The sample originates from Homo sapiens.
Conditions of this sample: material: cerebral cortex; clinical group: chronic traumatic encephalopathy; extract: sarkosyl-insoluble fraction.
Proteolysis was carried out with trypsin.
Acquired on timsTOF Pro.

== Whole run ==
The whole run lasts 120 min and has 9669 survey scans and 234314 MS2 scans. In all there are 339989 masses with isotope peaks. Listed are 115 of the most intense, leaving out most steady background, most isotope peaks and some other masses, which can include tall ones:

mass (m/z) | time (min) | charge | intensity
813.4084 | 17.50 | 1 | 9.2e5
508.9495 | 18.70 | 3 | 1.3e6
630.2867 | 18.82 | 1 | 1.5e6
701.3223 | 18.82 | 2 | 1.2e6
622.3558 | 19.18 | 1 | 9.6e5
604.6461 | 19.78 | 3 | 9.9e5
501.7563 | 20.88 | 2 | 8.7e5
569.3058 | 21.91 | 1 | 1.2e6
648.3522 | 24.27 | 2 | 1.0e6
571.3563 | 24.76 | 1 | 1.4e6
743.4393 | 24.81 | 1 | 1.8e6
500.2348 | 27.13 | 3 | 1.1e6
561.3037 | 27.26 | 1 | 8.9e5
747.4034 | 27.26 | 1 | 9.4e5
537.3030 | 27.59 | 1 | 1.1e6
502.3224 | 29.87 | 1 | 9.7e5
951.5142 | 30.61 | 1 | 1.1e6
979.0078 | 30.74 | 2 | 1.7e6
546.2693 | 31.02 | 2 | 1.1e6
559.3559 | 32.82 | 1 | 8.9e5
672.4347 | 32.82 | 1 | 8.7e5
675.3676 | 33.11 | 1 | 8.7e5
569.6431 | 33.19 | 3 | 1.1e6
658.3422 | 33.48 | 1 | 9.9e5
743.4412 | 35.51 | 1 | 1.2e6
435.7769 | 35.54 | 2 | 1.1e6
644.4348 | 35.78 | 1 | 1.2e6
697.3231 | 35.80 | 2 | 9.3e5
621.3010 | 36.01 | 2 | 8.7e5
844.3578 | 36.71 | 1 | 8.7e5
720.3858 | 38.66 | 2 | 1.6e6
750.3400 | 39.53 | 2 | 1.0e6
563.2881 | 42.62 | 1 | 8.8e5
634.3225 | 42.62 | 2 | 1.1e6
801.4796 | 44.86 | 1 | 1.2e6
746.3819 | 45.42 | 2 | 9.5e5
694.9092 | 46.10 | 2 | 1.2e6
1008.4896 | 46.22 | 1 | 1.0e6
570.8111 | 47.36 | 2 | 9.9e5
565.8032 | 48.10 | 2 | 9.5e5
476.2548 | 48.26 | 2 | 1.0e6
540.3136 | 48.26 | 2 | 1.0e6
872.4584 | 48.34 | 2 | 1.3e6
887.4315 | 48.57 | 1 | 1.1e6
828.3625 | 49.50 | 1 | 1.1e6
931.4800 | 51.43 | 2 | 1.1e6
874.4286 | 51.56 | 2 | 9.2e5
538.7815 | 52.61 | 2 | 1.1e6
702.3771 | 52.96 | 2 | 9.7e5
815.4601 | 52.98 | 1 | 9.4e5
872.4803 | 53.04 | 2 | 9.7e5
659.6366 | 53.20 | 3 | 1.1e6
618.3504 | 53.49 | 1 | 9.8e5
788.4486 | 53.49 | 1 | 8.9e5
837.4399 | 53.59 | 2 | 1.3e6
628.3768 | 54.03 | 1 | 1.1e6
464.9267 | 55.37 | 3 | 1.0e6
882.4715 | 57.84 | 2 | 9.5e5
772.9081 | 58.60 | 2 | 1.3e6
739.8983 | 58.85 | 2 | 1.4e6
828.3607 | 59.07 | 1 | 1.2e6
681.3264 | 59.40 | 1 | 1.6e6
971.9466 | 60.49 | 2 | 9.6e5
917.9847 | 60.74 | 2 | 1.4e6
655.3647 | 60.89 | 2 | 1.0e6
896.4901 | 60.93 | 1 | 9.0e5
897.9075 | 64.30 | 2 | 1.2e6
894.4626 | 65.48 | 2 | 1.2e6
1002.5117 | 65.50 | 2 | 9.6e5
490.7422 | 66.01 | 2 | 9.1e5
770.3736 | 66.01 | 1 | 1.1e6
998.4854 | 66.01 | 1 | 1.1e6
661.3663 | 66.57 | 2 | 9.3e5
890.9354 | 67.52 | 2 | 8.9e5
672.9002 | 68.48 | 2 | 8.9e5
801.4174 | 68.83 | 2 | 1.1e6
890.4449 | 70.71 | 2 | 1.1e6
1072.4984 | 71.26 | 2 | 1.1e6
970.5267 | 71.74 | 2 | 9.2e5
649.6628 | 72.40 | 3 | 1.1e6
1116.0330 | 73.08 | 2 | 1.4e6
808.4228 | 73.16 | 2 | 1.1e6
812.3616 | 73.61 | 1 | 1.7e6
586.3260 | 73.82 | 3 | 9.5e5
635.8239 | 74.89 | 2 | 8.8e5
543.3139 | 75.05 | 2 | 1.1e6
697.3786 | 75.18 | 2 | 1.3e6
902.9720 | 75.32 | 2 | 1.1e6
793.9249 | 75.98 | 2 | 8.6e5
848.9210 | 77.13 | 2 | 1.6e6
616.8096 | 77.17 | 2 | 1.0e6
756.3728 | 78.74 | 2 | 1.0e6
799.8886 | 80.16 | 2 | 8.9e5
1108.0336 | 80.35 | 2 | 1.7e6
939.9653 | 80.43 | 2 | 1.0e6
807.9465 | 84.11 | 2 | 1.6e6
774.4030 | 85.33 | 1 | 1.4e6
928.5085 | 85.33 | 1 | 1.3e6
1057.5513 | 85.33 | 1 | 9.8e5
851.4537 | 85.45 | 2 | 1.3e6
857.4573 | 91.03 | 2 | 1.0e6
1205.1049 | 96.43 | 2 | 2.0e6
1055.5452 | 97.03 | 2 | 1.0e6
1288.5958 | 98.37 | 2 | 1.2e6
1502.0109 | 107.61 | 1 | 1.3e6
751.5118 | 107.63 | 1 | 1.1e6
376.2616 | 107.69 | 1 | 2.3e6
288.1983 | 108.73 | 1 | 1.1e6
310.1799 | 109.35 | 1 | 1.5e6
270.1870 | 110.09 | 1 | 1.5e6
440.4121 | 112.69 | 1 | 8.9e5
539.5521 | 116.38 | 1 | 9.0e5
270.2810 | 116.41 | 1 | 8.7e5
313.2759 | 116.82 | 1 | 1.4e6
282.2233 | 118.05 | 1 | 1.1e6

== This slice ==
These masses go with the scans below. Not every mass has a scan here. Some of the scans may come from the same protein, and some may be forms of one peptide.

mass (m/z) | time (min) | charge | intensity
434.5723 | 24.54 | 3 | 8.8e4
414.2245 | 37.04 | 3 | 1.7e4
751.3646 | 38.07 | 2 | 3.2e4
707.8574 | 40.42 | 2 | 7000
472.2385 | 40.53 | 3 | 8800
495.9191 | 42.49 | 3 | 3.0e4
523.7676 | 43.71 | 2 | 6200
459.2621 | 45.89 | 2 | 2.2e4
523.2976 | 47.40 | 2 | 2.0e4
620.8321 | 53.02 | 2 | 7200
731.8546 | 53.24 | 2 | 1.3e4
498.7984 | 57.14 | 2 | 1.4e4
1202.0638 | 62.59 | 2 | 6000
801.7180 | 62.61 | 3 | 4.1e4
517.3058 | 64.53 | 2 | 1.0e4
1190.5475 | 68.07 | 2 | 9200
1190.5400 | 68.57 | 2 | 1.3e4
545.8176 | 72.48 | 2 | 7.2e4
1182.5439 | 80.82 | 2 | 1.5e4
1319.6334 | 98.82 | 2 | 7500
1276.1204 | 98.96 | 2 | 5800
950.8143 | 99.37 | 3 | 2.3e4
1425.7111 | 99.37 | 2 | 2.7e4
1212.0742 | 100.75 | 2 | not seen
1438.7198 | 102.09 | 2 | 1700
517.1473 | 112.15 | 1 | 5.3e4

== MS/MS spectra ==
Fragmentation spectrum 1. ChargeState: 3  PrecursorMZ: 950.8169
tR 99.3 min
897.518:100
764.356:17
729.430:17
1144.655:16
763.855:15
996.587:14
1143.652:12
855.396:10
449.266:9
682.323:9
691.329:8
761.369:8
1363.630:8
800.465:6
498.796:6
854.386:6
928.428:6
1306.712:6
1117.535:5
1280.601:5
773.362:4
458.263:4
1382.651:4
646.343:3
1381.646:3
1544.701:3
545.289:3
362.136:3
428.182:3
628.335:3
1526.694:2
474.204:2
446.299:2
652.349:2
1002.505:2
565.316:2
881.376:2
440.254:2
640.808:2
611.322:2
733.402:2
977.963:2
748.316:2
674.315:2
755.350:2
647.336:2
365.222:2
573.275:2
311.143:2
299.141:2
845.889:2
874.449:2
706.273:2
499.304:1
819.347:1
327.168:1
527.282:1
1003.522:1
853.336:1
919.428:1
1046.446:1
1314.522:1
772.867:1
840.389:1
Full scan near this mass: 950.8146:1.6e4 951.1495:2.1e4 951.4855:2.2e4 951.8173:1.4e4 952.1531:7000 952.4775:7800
Ion assignments:
y6^2+ 365.222
int(YTY) 428.182
b5-H2O 440.254
y4 446.299
y8^2+ 449.266
b5 458.263
int(YYF) 474.204
y9^2+ 498.796
b6-H2O 527.282
b6 545.289
int(PAPWL) 565.316
b7-H2O 628.335
b7 646.343
int(PAPWLS) 652.349
y6 729.430
b8 761.369
y7 800.465
b9 874.449
y8 897.518
y9 996.587
b10 1002.505
b11 1117.535
y10 1143.652
y10 M+1 1144.655
b12 1280.601
y11 1306.712
b13-H2O 1363.630
b13 1381.646
b13 M+1 1382.651
b14-H2O 1526.694
b14 1544.701
Interpretation: IVSSASTDLQDYTYYFVPAPWLSVK (prob. 0.99)

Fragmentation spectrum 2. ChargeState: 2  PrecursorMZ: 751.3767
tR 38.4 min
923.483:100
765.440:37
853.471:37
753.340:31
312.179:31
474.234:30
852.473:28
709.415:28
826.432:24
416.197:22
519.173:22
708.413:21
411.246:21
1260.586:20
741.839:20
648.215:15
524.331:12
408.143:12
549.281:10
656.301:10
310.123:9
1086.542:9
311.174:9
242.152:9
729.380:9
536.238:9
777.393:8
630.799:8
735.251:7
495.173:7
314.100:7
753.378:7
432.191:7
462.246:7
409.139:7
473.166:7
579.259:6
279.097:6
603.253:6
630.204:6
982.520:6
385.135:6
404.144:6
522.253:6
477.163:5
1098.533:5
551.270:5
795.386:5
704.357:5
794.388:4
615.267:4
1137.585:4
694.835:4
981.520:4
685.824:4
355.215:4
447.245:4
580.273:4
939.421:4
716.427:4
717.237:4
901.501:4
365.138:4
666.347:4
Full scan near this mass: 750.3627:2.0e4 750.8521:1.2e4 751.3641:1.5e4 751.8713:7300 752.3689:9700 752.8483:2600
Ion assignments:
b2 242.152
b3 416.197
y9^2+ 462.246
int(PPPED) 536.238
b4 579.259
y11^2+ 630.799
y12-H2O^2+ 685.824
y12^2+ 694.835
y7 729.380
y8 826.432
y9 923.483
y10 1086.542
y11 1260.586
Interpretation: LQC(+71.04)YPPPEDAAVK (prob. 0.99)

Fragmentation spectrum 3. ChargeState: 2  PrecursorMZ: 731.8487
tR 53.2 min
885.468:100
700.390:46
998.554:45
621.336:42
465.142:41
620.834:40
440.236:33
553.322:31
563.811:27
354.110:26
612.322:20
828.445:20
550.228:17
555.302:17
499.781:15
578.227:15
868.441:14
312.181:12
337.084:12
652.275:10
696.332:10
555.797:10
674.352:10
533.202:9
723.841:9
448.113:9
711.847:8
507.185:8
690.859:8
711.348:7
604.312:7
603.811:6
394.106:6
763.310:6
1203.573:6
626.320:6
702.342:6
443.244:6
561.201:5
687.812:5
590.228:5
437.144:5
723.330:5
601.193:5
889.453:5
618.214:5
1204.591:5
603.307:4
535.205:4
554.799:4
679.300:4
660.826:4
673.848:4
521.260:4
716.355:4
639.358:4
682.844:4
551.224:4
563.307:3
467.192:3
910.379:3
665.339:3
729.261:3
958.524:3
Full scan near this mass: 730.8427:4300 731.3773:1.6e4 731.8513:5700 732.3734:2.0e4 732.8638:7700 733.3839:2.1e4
Ion assignments:
y2 312.181
b3 337.084
int(C(+47.98)NQ) 394.106
a4 437.144
y3 440.236
y7^2+ 443.244
b4-NH3 448.113
b4 465.142
y8^2+ 499.781
int(C(+47.98)NQL) 507.185
a5 550.228
y4 553.322
y9-NH3^2+ 555.302
b5-NH3 561.201
y9^2+ 563.811
b5 578.227
y10-NH3^2+ 612.322
b6-NH3 618.214
y10^2+ 620.834
y10^2+ M+1 621.336
y11-NH3^2+ 687.812
y11^2+ 696.332
y5 700.390
precursor-NH3^2+ 723.330
b7 763.310
y6 828.445
y7-NH3 868.441
y7 885.468
b8 910.379
y8 998.554
Interpretation: AC(+47.98)NQLGQFLQHR (prob. 0.90)

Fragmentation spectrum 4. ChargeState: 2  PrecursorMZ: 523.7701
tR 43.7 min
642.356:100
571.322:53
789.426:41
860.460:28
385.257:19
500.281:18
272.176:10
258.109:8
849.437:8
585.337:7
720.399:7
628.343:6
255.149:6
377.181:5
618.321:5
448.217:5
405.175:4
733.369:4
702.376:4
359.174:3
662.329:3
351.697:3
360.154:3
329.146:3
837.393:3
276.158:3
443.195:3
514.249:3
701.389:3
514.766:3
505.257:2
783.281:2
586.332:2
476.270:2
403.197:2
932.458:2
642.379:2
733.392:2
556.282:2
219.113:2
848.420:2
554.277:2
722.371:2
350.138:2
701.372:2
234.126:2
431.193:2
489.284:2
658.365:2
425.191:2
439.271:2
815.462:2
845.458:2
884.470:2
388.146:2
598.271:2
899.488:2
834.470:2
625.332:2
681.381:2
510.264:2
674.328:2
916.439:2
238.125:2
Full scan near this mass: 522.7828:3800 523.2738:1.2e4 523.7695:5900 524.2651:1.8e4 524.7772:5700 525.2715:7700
Ion assignments:
int(AF) 219.113
y2-NH3 255.149
b3 258.109
y2 272.176
a4 377.181
y3 385.257
b4 405.175
y4 500.281
precursor-H2O^2+ 514.766
y5 571.322
y6-NH3 625.332
y6 642.356
y7 789.426
y8 860.460
Interpretation: GEAFAADIPR (prob. 0.99)

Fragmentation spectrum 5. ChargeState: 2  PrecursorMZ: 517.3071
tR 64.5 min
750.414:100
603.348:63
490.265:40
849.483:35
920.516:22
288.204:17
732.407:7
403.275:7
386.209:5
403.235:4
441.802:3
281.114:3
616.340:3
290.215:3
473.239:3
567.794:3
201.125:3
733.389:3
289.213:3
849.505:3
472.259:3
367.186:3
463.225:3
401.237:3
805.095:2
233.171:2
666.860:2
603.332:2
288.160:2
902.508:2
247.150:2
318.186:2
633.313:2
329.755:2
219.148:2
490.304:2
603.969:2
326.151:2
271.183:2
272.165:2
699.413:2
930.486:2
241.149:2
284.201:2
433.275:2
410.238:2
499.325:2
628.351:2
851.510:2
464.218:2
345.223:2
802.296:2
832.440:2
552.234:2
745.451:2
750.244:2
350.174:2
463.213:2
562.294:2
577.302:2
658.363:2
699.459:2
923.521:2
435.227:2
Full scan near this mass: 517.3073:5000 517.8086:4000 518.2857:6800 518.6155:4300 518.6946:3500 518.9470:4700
Ion assignments:
int(IS) 201.125
b3 284.201
y2 288.204
y3-NH3 386.209
y3 403.235
y4-H2O 472.259
y4-NH3 473.239
y4 490.265
y5 603.348
y6-H2O 732.407
y6-NH3 733.389
y6 750.414
y7-NH3 832.440
y7 849.483
y8-H2O 902.508
y8 920.516
Interpretation: LAVFISDIR (prob. 0.99)

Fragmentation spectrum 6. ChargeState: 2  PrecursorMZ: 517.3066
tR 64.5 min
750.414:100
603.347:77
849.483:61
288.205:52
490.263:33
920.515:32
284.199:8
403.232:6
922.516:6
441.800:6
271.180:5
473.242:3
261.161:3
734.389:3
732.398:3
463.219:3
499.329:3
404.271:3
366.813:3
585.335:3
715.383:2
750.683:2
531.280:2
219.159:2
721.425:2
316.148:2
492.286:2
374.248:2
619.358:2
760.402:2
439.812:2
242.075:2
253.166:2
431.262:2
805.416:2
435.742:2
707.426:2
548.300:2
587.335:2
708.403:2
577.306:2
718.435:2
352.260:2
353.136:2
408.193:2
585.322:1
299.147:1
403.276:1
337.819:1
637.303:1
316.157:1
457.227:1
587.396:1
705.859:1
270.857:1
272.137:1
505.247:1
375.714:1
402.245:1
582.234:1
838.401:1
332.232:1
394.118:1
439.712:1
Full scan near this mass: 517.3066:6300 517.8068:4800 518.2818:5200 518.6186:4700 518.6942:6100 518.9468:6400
The same precursor as scan 5 and at about the same time. The peaks in common include that scan's b3, y2, y3, y4, y5, y6, y7 and y8.
Ion assignments:
int(FI) 261.161
y2-NH3 271.180
b3 284.199
y2 288.205
int(ISD) 316.148
y6^2+ 375.714
y3 403.232
b4 431.262
int(FISD) 463.219
y4-NH3 473.242
y4 490.263
y5-H2O 585.335
y5 603.347
y6-H2O 732.398
y6 750.414
y7 849.483
y8 920.515
Interpretation: LAVFISDIR (prob. 0.99)

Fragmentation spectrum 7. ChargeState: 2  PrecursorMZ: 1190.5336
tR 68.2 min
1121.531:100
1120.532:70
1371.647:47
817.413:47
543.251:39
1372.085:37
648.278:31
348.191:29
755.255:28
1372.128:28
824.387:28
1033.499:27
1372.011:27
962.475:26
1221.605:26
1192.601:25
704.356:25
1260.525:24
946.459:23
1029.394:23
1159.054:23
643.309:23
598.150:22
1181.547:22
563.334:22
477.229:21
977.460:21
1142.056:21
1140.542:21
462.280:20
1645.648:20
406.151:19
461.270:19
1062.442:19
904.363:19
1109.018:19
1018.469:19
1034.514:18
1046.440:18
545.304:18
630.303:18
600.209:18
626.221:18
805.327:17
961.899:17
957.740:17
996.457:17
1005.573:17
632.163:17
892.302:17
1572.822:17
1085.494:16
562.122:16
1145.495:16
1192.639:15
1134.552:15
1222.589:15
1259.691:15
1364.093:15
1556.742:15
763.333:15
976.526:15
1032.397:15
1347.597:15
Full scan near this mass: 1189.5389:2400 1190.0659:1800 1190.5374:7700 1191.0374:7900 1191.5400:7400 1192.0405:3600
Ion assignments:
b3 348.191
b4 461.270
y7 817.413
b7 824.387
y8 946.459
y9 1033.499
y20^2+ 1109.018
y10 1120.532
precursor-H2O^2+ 1181.547
b11 1260.525
b12 1347.597
Interpretation: YLALESM(+15.99)C(+47.98)TLASSEFSHEAVK (prob. 0.35); or anything else (prob. 0.65)

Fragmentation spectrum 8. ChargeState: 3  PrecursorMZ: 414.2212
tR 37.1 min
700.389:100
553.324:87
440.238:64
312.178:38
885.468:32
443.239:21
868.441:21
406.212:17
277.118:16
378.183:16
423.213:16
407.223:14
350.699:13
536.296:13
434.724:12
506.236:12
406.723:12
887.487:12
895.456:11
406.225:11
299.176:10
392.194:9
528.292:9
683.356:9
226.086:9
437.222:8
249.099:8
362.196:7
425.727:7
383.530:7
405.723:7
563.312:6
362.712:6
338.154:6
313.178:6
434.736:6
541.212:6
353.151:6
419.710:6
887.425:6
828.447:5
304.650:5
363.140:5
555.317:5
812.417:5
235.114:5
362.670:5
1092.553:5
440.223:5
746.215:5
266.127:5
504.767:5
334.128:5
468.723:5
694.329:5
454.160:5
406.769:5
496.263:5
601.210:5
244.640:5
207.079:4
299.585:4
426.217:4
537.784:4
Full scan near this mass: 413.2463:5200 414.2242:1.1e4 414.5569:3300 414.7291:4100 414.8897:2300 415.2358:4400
Against scan 3, the neutral mass is about 222.04 Da lighter. The peaks in common include that scan's y2, y3, y4, y5, y6, y7 and y7^2+.
Ion assignments:
b2-NH3 226.086
int(QH) 266.127
y2 312.178
y5^2+ 350.699
y6-NH3^2+ 406.212
y3-NH3 423.213
y7-NH3^2+ 434.724
y3 440.238
y7^2+ 443.239
y4-NH3 536.296
y4 553.324
y5-NH3 683.356
y5 700.389
y6 828.447
y7-NH3 868.441
y7 885.468
Interpretation: NQLGQFLQHR (prob. 0.99)

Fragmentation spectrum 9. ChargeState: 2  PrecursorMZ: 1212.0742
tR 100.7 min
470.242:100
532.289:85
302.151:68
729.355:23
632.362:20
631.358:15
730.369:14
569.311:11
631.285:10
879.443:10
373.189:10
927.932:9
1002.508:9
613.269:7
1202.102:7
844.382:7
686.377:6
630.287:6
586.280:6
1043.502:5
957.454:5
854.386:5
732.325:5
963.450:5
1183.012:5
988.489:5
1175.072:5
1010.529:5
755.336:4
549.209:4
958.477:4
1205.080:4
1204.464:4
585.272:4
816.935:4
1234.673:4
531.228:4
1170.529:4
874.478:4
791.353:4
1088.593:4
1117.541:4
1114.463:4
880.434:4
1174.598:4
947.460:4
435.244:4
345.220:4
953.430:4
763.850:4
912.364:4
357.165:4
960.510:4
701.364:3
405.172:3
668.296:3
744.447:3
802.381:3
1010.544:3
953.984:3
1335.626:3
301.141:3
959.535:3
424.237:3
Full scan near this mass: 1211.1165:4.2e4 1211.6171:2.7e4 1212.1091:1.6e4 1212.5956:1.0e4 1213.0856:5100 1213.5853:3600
Ion assignments:
y2 302.151
y3 373.189
y4 470.242
y5 569.311
y7 879.443
b10 1002.508
b11 1117.541
Interpretation: IVSSASTDLQDYTYYFVPAPW (prob. 0.90)

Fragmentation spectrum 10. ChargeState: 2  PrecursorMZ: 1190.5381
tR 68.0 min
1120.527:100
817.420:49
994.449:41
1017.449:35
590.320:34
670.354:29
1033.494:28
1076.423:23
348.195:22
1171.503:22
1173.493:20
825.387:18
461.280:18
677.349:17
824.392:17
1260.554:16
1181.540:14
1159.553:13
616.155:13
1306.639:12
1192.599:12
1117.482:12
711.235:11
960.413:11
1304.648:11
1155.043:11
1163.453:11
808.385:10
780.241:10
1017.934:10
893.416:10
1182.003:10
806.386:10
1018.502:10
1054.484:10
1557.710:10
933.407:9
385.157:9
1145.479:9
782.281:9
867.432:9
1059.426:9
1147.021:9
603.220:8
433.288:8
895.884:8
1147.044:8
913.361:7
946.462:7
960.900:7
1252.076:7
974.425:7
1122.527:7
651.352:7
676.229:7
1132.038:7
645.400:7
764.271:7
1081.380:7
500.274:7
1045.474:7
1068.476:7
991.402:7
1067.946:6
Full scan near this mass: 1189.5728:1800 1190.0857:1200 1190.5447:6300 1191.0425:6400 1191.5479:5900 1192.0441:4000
Ion assignments:
b3 348.195
b4 461.280
b5 590.320
y6 670.354
b6 677.349
b7-H2O 806.386
y7 817.420
b7 824.392
y16^2+ 895.884
y8 946.462
y17^2+ 960.413
y9 1033.494
b19^2+ 1067.946
b9 1076.423
b20^2+ 1117.482
y10 1120.527
b10-H2O 1171.503
precursor-H2O^2+ 1181.540
b11 1260.554
y12 1304.648
Interpretation: YLALESM(+15.99)C(+47.98)TLASSEFSHEAVK (prob. 0.90)

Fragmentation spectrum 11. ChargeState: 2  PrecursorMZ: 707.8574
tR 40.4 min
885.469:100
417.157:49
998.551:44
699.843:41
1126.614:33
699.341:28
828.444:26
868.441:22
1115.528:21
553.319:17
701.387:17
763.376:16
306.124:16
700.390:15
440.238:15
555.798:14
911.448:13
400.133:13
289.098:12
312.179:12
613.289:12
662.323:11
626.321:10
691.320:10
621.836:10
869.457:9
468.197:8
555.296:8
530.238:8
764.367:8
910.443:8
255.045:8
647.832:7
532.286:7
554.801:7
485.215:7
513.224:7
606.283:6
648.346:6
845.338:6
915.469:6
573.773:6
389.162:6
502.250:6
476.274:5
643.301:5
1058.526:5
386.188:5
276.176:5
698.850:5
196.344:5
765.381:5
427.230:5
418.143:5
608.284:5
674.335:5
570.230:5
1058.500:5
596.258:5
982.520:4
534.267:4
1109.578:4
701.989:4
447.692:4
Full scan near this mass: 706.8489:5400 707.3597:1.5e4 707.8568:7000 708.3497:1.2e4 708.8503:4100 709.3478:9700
Relative to scan 8, this peptide measures about 174.06 Da heavier. Recurring here: that scan's y2, y3, y4, y5, y6 and y7.
Ion assignments:
b2 289.098
y2 312.179
a3 389.162
b3-NH3 400.133
b3 417.157
int(QLGQ) 427.230
y3 440.238
b4 530.238
y4 553.319
y9-NH3^2+ 555.296
b5-NH3 570.230
precursor-H2O^2+ 698.850
precursor-NH3^2+ 699.341
precursor-NH3^2+ M+1 699.843
y5 700.390
y6 828.444
y7-NH3 868.441
y7 885.469
y8 998.551
y9-NH3 1109.578
y9 1126.614
Interpretation: C(+71.04)NQLGQFLQHR (prob. 0.99)

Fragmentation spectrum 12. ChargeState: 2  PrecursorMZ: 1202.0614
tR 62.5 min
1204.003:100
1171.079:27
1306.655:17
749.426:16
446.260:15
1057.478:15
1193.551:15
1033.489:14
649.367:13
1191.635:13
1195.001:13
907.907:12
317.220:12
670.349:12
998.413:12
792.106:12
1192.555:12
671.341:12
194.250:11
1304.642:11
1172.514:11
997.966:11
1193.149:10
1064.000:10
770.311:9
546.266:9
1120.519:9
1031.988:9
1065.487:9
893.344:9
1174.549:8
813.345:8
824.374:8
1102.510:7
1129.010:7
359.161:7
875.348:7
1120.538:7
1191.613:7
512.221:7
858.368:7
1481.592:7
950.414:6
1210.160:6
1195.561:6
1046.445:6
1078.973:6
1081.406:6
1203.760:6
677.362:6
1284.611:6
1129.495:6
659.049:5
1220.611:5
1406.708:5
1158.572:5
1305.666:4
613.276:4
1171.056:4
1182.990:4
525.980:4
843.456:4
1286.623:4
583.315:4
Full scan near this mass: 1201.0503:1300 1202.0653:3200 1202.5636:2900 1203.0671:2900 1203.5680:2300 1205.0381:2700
Compared with scan 10, the neutral mass is about 23.05 Da heavier. Recurring here: that scan's b6, b7, y6, y9, y10 and y12. Shifted by that mass, divided by the ion's charge: that scan's b20^2+ to 1129.010.
Ion assignments:
y3 317.220
y4 446.260
y5 583.315
y6 670.349
b6 677.362
b7 824.374
b8 998.413
y19-CH4SO^2+ 1031.988
y9 1033.489
y19^2+ 1064.000
y10-H2O 1102.510
y10 1120.519
y20^2+ 1120.538
b20^2+ 1129.010
y11-NH3 1174.549
precursor-NH3^2+ 1193.551
y12-H2O 1286.623
y12 1304.642
Interpretation: YLALESM(+15.99)C(+71.04)TLASSEFSHEAVK (prob. 0.99)

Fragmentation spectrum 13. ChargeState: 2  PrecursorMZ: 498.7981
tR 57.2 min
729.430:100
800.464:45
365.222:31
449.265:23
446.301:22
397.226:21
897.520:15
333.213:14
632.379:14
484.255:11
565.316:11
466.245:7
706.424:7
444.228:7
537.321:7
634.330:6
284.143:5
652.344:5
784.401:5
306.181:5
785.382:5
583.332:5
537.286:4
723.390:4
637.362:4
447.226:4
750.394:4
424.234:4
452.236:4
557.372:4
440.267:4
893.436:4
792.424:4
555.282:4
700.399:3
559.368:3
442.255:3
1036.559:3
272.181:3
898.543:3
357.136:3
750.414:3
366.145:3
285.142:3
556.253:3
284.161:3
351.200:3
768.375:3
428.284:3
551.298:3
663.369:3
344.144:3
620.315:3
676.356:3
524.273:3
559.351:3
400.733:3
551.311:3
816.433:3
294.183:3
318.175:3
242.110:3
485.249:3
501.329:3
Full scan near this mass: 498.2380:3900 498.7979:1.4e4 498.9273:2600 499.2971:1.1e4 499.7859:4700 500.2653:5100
Compared with scan 1, the neutral mass is about 1853.85 Da lighter. Recurring here: that scan's y4, y6, y7, y8 and y8^2+.
Ion assignments:
y3 333.213
b4 365.222
int(PWL) 397.226
y7^2+ 400.733
y4-H2O 428.284
y4 446.301
y8^2+ 449.265
int(PWLS) 484.255
b5 551.298
int(PAPWL) 565.316
y5 632.379
int(PAPWLS) 652.344
y6 729.430
y7 800.464
y8 897.520
Interpretation: VPAPWLSVK (prob. 0.99)

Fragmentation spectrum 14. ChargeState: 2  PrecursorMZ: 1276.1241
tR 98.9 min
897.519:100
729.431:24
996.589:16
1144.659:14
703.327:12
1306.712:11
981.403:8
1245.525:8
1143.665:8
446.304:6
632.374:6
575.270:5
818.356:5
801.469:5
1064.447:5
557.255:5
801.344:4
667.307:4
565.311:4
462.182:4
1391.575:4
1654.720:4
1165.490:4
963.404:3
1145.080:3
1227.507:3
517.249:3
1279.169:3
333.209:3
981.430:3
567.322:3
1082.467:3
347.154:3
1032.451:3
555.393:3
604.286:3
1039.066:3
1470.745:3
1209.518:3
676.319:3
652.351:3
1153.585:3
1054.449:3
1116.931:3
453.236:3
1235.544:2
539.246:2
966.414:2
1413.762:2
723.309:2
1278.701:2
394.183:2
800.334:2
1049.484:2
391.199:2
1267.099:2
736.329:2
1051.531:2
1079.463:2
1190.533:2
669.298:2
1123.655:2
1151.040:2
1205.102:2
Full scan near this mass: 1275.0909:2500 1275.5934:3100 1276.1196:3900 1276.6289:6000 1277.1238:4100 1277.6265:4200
Against scan 1, this peptide measures about 299.20 Da lighter. The peaks in common include scan 1's y4, y6, y8, y9, y10 and y11. Moved by the same mass: scan 1's b7 to 347.154 (b4 here), b8 to 462.182 (b5 here), b11 to 818.356 (b8 here), b12 to 981.403 (b9 here), b13 to 1082.467 (b10 here).
Ion assignments:
y3 333.209
b4 347.154
y4 446.304
b5 462.182
b6-H2O 557.255
int(PAPWL) 565.311
b6 575.270
y5 632.374
b7 703.327
y6 729.431
b8-H2O 800.334
b8 818.356
y8 897.519
b9-H2O 963.404
b9 981.403
y9 996.589
b10-H2O 1064.447
b10 1082.467
y10 1143.665
y19-NH3^2+ 1145.080
y19^2+ 1153.585
b11-H2O 1227.507
b11 1245.525
precursor-H2O^2+ 1267.099
y11 1306.712
b12-NH3 1391.575
b14 1654.720
Interpretation: SASTDLQDYTYYFVPAPWLSVK (prob. 0.99)

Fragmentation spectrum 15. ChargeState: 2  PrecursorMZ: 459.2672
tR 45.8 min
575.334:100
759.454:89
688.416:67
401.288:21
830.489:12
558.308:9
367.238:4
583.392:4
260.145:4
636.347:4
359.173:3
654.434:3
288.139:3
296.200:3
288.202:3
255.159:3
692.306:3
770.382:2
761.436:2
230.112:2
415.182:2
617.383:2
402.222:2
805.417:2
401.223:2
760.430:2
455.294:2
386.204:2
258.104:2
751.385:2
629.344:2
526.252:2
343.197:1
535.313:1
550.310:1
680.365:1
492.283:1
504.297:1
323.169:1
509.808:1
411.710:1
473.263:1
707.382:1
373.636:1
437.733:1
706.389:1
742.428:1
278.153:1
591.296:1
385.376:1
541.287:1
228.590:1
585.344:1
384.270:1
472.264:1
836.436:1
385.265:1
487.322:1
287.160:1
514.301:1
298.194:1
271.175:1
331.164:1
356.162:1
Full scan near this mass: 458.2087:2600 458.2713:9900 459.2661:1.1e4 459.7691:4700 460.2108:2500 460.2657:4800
Ion assignments:
b3 230.112
y2-NH3 271.175
int(LC(+71.04)) 288.139
y2 288.202
b4 343.197
int(ALC(+71.04)) 359.173
int(LC(+71.04)L) 401.223
y3 401.288
int(LC(+71.04)LL) 514.301
y4-NH3 558.308
y4 575.334
y5 688.416
y6-NH3 742.428
y6 759.454
y7 830.489
Interpretation: SAALC(+71.04)LLR (prob. 0.99)

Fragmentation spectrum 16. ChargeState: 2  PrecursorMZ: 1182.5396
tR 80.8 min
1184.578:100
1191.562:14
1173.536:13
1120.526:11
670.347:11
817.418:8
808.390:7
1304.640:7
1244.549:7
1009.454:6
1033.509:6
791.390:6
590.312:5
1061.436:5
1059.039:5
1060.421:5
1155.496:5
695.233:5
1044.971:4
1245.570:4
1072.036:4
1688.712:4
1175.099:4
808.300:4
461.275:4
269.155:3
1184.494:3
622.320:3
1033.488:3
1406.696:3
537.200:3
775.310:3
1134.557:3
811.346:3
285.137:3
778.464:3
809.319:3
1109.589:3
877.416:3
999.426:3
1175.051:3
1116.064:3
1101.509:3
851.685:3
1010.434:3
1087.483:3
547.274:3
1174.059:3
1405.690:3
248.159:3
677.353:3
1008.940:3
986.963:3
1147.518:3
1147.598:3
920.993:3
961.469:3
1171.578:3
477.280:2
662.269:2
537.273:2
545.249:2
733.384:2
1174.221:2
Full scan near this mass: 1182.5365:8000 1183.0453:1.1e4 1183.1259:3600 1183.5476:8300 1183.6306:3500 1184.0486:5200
Relative to scan 10, this peptide measures about 16.00 Da lighter. Shared peaks include that scan's b4, b5, b6, y6, y7, y9, y10 and y12. Moved by the same mass: that scan's b7 to 808.390, b9 to 1060.421, b11 to 1244.549.
Ion assignments:
b4 461.275
b5 590.312
y6 670.347
b6 677.353
b7 808.390
y7 817.418
y18^2+ 1008.940
y9 1033.488
b9 1060.421
y10 1120.526
b10-H2O 1155.496
y11 1191.562
b11 1244.549
y12 1304.640
y13 1405.690
y13 M+1 1406.696
Interpretation: YLALESMC(+47.98)TLASSEFSHEAVK (prob. 0.90)

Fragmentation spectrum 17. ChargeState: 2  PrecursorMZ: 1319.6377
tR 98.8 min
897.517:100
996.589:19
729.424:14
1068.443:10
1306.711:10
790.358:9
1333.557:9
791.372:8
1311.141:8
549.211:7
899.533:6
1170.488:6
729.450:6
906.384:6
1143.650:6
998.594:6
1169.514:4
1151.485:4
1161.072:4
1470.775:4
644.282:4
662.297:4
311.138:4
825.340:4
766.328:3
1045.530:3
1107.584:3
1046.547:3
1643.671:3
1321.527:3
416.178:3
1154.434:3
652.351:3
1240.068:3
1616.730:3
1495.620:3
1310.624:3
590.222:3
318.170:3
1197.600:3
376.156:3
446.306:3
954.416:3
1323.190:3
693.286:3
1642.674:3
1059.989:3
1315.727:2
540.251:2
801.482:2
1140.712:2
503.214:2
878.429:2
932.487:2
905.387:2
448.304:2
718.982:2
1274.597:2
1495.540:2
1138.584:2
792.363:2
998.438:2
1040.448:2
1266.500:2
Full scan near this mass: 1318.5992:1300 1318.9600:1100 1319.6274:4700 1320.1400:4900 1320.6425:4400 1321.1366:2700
Relative to scan 14, this peptide measures about 87.03 Da heavier. Shared peaks include scan 14's y4, y6, y8, y9, y10 and y11. Moved by the same mass: scan 14's b5 to 549.211 (b6 here), b6 to 662.297 (b7 here), b7 to 790.358 (b8 here), b8 to 905.387 (b9 here), b9 to 1068.443 (b10 here).
Ion assignments:
int(YF) 311.138
b5-H2O 416.178
y4 446.306
b6 549.211
b7-H2O 644.282
b7 662.297
y6 729.424
b8 790.358
y8 897.517
b9 905.387
y9 996.589
a10 1040.448
y17^2+ 1045.530
b10 1068.443
y10 1143.650
b11-H2O 1151.485
b11 1169.514
y11 1306.711
precursor-H2O^2+ 1310.624
precursor-NH3^2+ 1311.141
b13 1495.620
b14 1642.674
b14 M+1 1643.671
Interpretation: SSASTDLQDYTYYFVPAPWLSVK (prob. 0.99)

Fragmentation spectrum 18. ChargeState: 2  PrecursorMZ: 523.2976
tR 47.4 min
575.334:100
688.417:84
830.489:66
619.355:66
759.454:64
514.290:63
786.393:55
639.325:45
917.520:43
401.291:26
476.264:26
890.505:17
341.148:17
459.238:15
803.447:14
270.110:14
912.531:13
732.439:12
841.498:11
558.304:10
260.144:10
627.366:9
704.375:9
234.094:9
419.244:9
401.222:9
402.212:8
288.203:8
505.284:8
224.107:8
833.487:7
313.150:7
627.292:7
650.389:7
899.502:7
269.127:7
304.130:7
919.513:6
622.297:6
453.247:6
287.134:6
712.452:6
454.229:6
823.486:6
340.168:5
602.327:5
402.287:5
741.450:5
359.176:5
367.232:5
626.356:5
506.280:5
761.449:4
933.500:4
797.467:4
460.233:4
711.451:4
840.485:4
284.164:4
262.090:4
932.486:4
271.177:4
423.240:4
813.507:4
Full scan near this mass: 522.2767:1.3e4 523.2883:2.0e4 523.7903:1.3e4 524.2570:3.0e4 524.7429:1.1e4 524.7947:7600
Against scan 15, this peptide measures about 128.06 Da heavier. Recurring here: scan 15's y2, y3, y4, y5, y6 and y7.
Ion assignments:
b3-H2O 269.127
b3-NH3 270.110
y2-NH3 271.177
b3 287.134
y2 288.203
b4-NH3 341.148
int(ALC(+71.04)) 359.176
int(LC(+71.04)L) 401.222
y3 401.291
b5-H2O 453.247
b5-NH3 454.229
precursor-H2O^2+ 514.290
y4-NH3 558.304
y4 575.334
b6-H2O 627.292
y5 688.417
y6 759.454
y7 830.489
y8-H2O 899.502
y8 917.520
Interpretation: QSAALC(+71.04)LLR (prob. 0.99)

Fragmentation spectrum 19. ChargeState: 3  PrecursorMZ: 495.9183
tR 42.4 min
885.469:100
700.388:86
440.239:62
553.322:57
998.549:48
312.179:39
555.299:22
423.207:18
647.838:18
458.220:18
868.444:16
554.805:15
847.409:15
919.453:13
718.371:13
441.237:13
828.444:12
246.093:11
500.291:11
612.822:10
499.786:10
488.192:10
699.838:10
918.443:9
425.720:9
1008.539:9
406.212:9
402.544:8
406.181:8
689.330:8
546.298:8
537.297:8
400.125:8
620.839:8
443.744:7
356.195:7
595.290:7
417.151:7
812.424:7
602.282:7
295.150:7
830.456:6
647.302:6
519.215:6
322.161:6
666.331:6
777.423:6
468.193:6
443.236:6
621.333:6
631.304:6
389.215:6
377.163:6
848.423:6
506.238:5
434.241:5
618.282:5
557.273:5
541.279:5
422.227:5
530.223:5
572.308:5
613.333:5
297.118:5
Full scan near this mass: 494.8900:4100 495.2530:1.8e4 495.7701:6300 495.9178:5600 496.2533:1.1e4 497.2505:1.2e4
Relative to scan 3, the neutral mass is about 23.05 Da heavier. Shared peaks include that scan's y4, y5, y6, y7, y7^2+, y8, y8^2+ and y10^2+. Shifted by that mass: scan 3's b4 to 488.192.
Ion assignments:
b2 246.093
y2-NH3 295.150
y2 312.179
int(NQL) 356.195
y6-NH3^2+ 406.212
y3-H2O 422.227
y3-NH3 423.207
y3 440.239
y7^2+ 443.236
b4 488.192
y8^2+ 499.786
y8^2+ M+1 500.291
y4 553.322
y9-NH3^2+ 555.299
y10^2+ 620.839
b11-H2O^2+ 647.302
y5 700.388
y6 828.444
y7-NH3 868.444
y7 885.469
y8 998.549
Interpretation: AC(+71.04)NQLGQFLQHR (prob. 0.99)

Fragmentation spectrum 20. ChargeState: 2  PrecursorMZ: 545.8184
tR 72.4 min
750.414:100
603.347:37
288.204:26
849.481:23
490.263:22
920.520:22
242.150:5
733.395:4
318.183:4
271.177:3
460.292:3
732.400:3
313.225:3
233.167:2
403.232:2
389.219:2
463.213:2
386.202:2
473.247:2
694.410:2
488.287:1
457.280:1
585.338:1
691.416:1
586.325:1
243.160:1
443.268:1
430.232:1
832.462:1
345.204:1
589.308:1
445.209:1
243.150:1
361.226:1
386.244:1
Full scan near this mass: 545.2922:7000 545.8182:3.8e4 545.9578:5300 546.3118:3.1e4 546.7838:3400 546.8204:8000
Relative to scan 5, the neutral mass is about 57.02 Da heavier. The peaks in common include that scan's y2, y3, y4, y5, y6, y7 and y8.
Ion assignments:
b3 242.150
y2-NH3 271.177
y2 288.204
int(AVF) 318.183
y3-NH3 386.202
y3 403.232
a5 460.292
b5 488.287
y4 490.263
y5-H2O 585.338
y5-NH3 586.325
y5 603.347
y6-H2O 732.400
y6-NH3 733.395
y6 750.414
y7-NH3 832.462
y7 849.481
y8 920.520
Interpretation: GLAVFISDIR (prob. 0.99)

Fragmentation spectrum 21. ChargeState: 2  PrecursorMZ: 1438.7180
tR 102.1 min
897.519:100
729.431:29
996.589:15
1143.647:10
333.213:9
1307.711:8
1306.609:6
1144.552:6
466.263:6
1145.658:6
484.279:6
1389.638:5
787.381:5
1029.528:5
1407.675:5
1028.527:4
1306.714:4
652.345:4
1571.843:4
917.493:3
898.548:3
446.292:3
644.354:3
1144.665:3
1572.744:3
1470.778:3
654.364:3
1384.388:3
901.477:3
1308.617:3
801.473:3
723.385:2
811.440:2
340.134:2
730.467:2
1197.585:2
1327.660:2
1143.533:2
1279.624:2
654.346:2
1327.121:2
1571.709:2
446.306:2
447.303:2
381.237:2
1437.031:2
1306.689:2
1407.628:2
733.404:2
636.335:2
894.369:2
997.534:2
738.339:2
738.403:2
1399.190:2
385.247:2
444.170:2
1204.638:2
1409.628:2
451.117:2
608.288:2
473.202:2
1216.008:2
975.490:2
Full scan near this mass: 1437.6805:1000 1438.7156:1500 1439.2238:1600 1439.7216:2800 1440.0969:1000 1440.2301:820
Against scan 1, the neutral mass is about 25.99 Da heavier. Recurring here: scan 1's y4, y6, y8, y9, y10 and y11. Moved by the same mass: scan 1's b11 to 1143.533, b12 to 1306.609.
Ion assignments:
y3 333.213
y4 446.292
b5-H2O 466.263
b5 484.279
int(PAPWLS) 652.345
b7-H2O 654.346
y6 729.431
b8 787.381
y8 897.519
y9 996.589
b10 1028.527
b10 M+1 1029.528
b11 1143.533
y10 1143.647
y19-H2O^2+ 1144.552
b12 1306.609
y11 1306.714
b13-H2O 1389.638
b13 1407.675
Interpretation: (+26.02)-IVSSASTDLQDYTYYFVPAPWLSVK (prob. 0.85); or anything else (prob. 0.15)

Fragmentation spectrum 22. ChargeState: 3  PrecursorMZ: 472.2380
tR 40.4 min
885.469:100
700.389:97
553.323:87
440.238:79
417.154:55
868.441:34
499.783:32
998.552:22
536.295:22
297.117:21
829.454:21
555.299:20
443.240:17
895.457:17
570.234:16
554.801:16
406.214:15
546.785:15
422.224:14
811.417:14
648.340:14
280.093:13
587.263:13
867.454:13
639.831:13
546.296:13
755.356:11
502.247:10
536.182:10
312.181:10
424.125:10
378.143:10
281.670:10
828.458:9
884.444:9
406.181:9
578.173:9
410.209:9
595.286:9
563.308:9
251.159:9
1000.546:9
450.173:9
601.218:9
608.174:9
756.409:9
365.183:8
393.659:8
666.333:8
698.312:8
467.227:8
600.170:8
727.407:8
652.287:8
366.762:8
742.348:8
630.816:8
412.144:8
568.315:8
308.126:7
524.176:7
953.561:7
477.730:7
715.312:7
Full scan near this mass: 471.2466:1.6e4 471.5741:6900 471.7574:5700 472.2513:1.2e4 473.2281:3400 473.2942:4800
Same neutral mass as scan 11, in a different charge state and at about the same time. The peaks in common include that scan's b3, y2, y3, y4, y5, y6, y7 and y8.
Ion assignments:
y2 312.181
y6-NH3^2+ 406.214
b3 417.154
y3-H2O 422.224
y3 440.238
y7^2+ 443.240
y8^2+ 499.783
y4-NH3 536.295
y4 553.323
y9-NH3^2+ 555.299
b5-NH3 570.234
b5 587.263
y5 700.389
b6 715.312
y6-NH3 811.417
y6 828.458
y7-NH3 868.441
y7 885.469
y8 998.552
Interpretation: C(+71.04)NQLGQFLQHR (prob. 0.99)

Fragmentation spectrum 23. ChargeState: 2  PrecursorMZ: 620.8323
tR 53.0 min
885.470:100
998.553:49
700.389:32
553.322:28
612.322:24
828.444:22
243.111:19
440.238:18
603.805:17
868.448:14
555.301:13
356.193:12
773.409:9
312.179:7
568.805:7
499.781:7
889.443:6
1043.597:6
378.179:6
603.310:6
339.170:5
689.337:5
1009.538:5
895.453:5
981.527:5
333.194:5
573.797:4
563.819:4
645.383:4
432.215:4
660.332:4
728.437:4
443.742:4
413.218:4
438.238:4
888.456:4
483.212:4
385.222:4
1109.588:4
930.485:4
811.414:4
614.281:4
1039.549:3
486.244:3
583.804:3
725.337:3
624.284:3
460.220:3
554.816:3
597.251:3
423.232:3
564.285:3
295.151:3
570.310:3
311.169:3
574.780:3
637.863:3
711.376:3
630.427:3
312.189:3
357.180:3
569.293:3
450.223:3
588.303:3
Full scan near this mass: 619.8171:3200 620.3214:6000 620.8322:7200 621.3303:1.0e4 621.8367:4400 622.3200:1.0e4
The same neutral mass as scan 8, in a different charge state, but 16 min later. Shared peaks include that scan's y2, y3, y4, y5, y6 and y7.
Ion assignments:
b2 243.111
y2-NH3 295.151
y2 312.179
b3-NH3 339.170
b3 356.193
a4 385.222
b4 413.218
y3 440.238
y8^2+ 499.781
y4 553.322
y9-NH3^2+ 555.301
precursor-NH3^2+ 612.322
y5 700.389
y6-NH3 811.414
y6 828.444
y7-NH3 868.448
y7 885.470
y8-NH3 981.527
y8 998.553
y9-NH3 1109.588
Interpretation: NQLGQFLQHR (prob. 0.99)

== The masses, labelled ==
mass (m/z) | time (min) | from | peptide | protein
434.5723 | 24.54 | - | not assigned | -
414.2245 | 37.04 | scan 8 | NQLGQFLQHR | AP2A1 (or a close relative)
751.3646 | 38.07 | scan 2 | LQC(+71.04)YPPPEDAAVK | AP2A1
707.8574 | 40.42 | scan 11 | C(+71.04)NQLGQFLQHR | AP2A1 (or a close relative)
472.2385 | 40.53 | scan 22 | C(+71.04)NQLGQFLQHR | AP2A1 (or a close relative)
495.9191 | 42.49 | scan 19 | AC(+71.04)NQLGQFLQHR | AP2A1 (or a close relative)
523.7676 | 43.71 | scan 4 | GEAFAADIPR | AP2A1
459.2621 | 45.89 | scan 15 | SAALC(+71.04)LLR | AP2A1 (or a close relative)
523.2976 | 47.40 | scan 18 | QSAALC(+71.04)LLR | AP2A1 (or a close relative)
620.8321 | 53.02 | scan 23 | NQLGQFLQHR | AP2A1 (or a close relative)
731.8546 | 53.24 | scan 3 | AC(+47.98)NQLGQFLQHR | AP2A1 (or a close relative)
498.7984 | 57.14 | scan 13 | VPAPWLSVK | AP2A1 (or a close relative)
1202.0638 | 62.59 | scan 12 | YLALESM(+15.99)C(+71.04)TLASSEFSHEAVK | AP2A1 (or a close relative)
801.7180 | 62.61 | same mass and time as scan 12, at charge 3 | YLALESM(+15.99)C(+71.04)TLASSEFSHEAVK | AP2A1 (or a close relative)
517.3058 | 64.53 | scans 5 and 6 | LAVFISDIR | AP2A1 (or a close relative)
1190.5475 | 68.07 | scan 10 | YLALESM(+15.99)C(+47.98)TLASSEFSHEAVK | AP2A1 (or a close relative)
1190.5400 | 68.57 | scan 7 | YLALESM(+15.99)C(+47.98)TLASSEFSHEAVK (only a guess) | AP2A1 (or a close relative), if the peptide is right
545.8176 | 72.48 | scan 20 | GLAVFISDIR | AP2A1 (or a close relative)
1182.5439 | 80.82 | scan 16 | YLALESMC(+47.98)TLASSEFSHEAVK | AP2A1 (or a close relative)
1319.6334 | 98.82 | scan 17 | SSASTDLQDYTYYFVPAPWLSVK | AP2A1
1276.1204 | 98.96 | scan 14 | SASTDLQDYTYYFVPAPWLSVK | AP2A1 (or a close relative)
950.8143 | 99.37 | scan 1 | IVSSASTDLQDYTYYFVPAPWLSVK | AP2A1
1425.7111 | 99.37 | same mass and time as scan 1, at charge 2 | IVSSASTDLQDYTYYFVPAPWLSVK | AP2A1
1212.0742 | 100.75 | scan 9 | IVSSASTDLQDYTYYFVPAPW | AP2A1
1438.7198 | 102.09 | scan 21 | (+26.02)-IVSSASTDLQDYTYYFVPAPWLSVK | AP2A1
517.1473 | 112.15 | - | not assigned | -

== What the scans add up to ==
- Scans 1, 2, 3, 4, 5, 6, 8, 9, 10, 11, 12, 13, 14, 15, 16, 17, 18, 19, 20, 21, 22 and 23: 15 peptides of AP-2 complex subunit alpha-1 (AP2A1, O95782). These scans cover residues 12-21, 144-153, 166-174, 236-260, 265-277, 330-341 and 347-367 of its 977 residues. 10 of the peptides could also come from a close relative. Scan 7 may belong here too.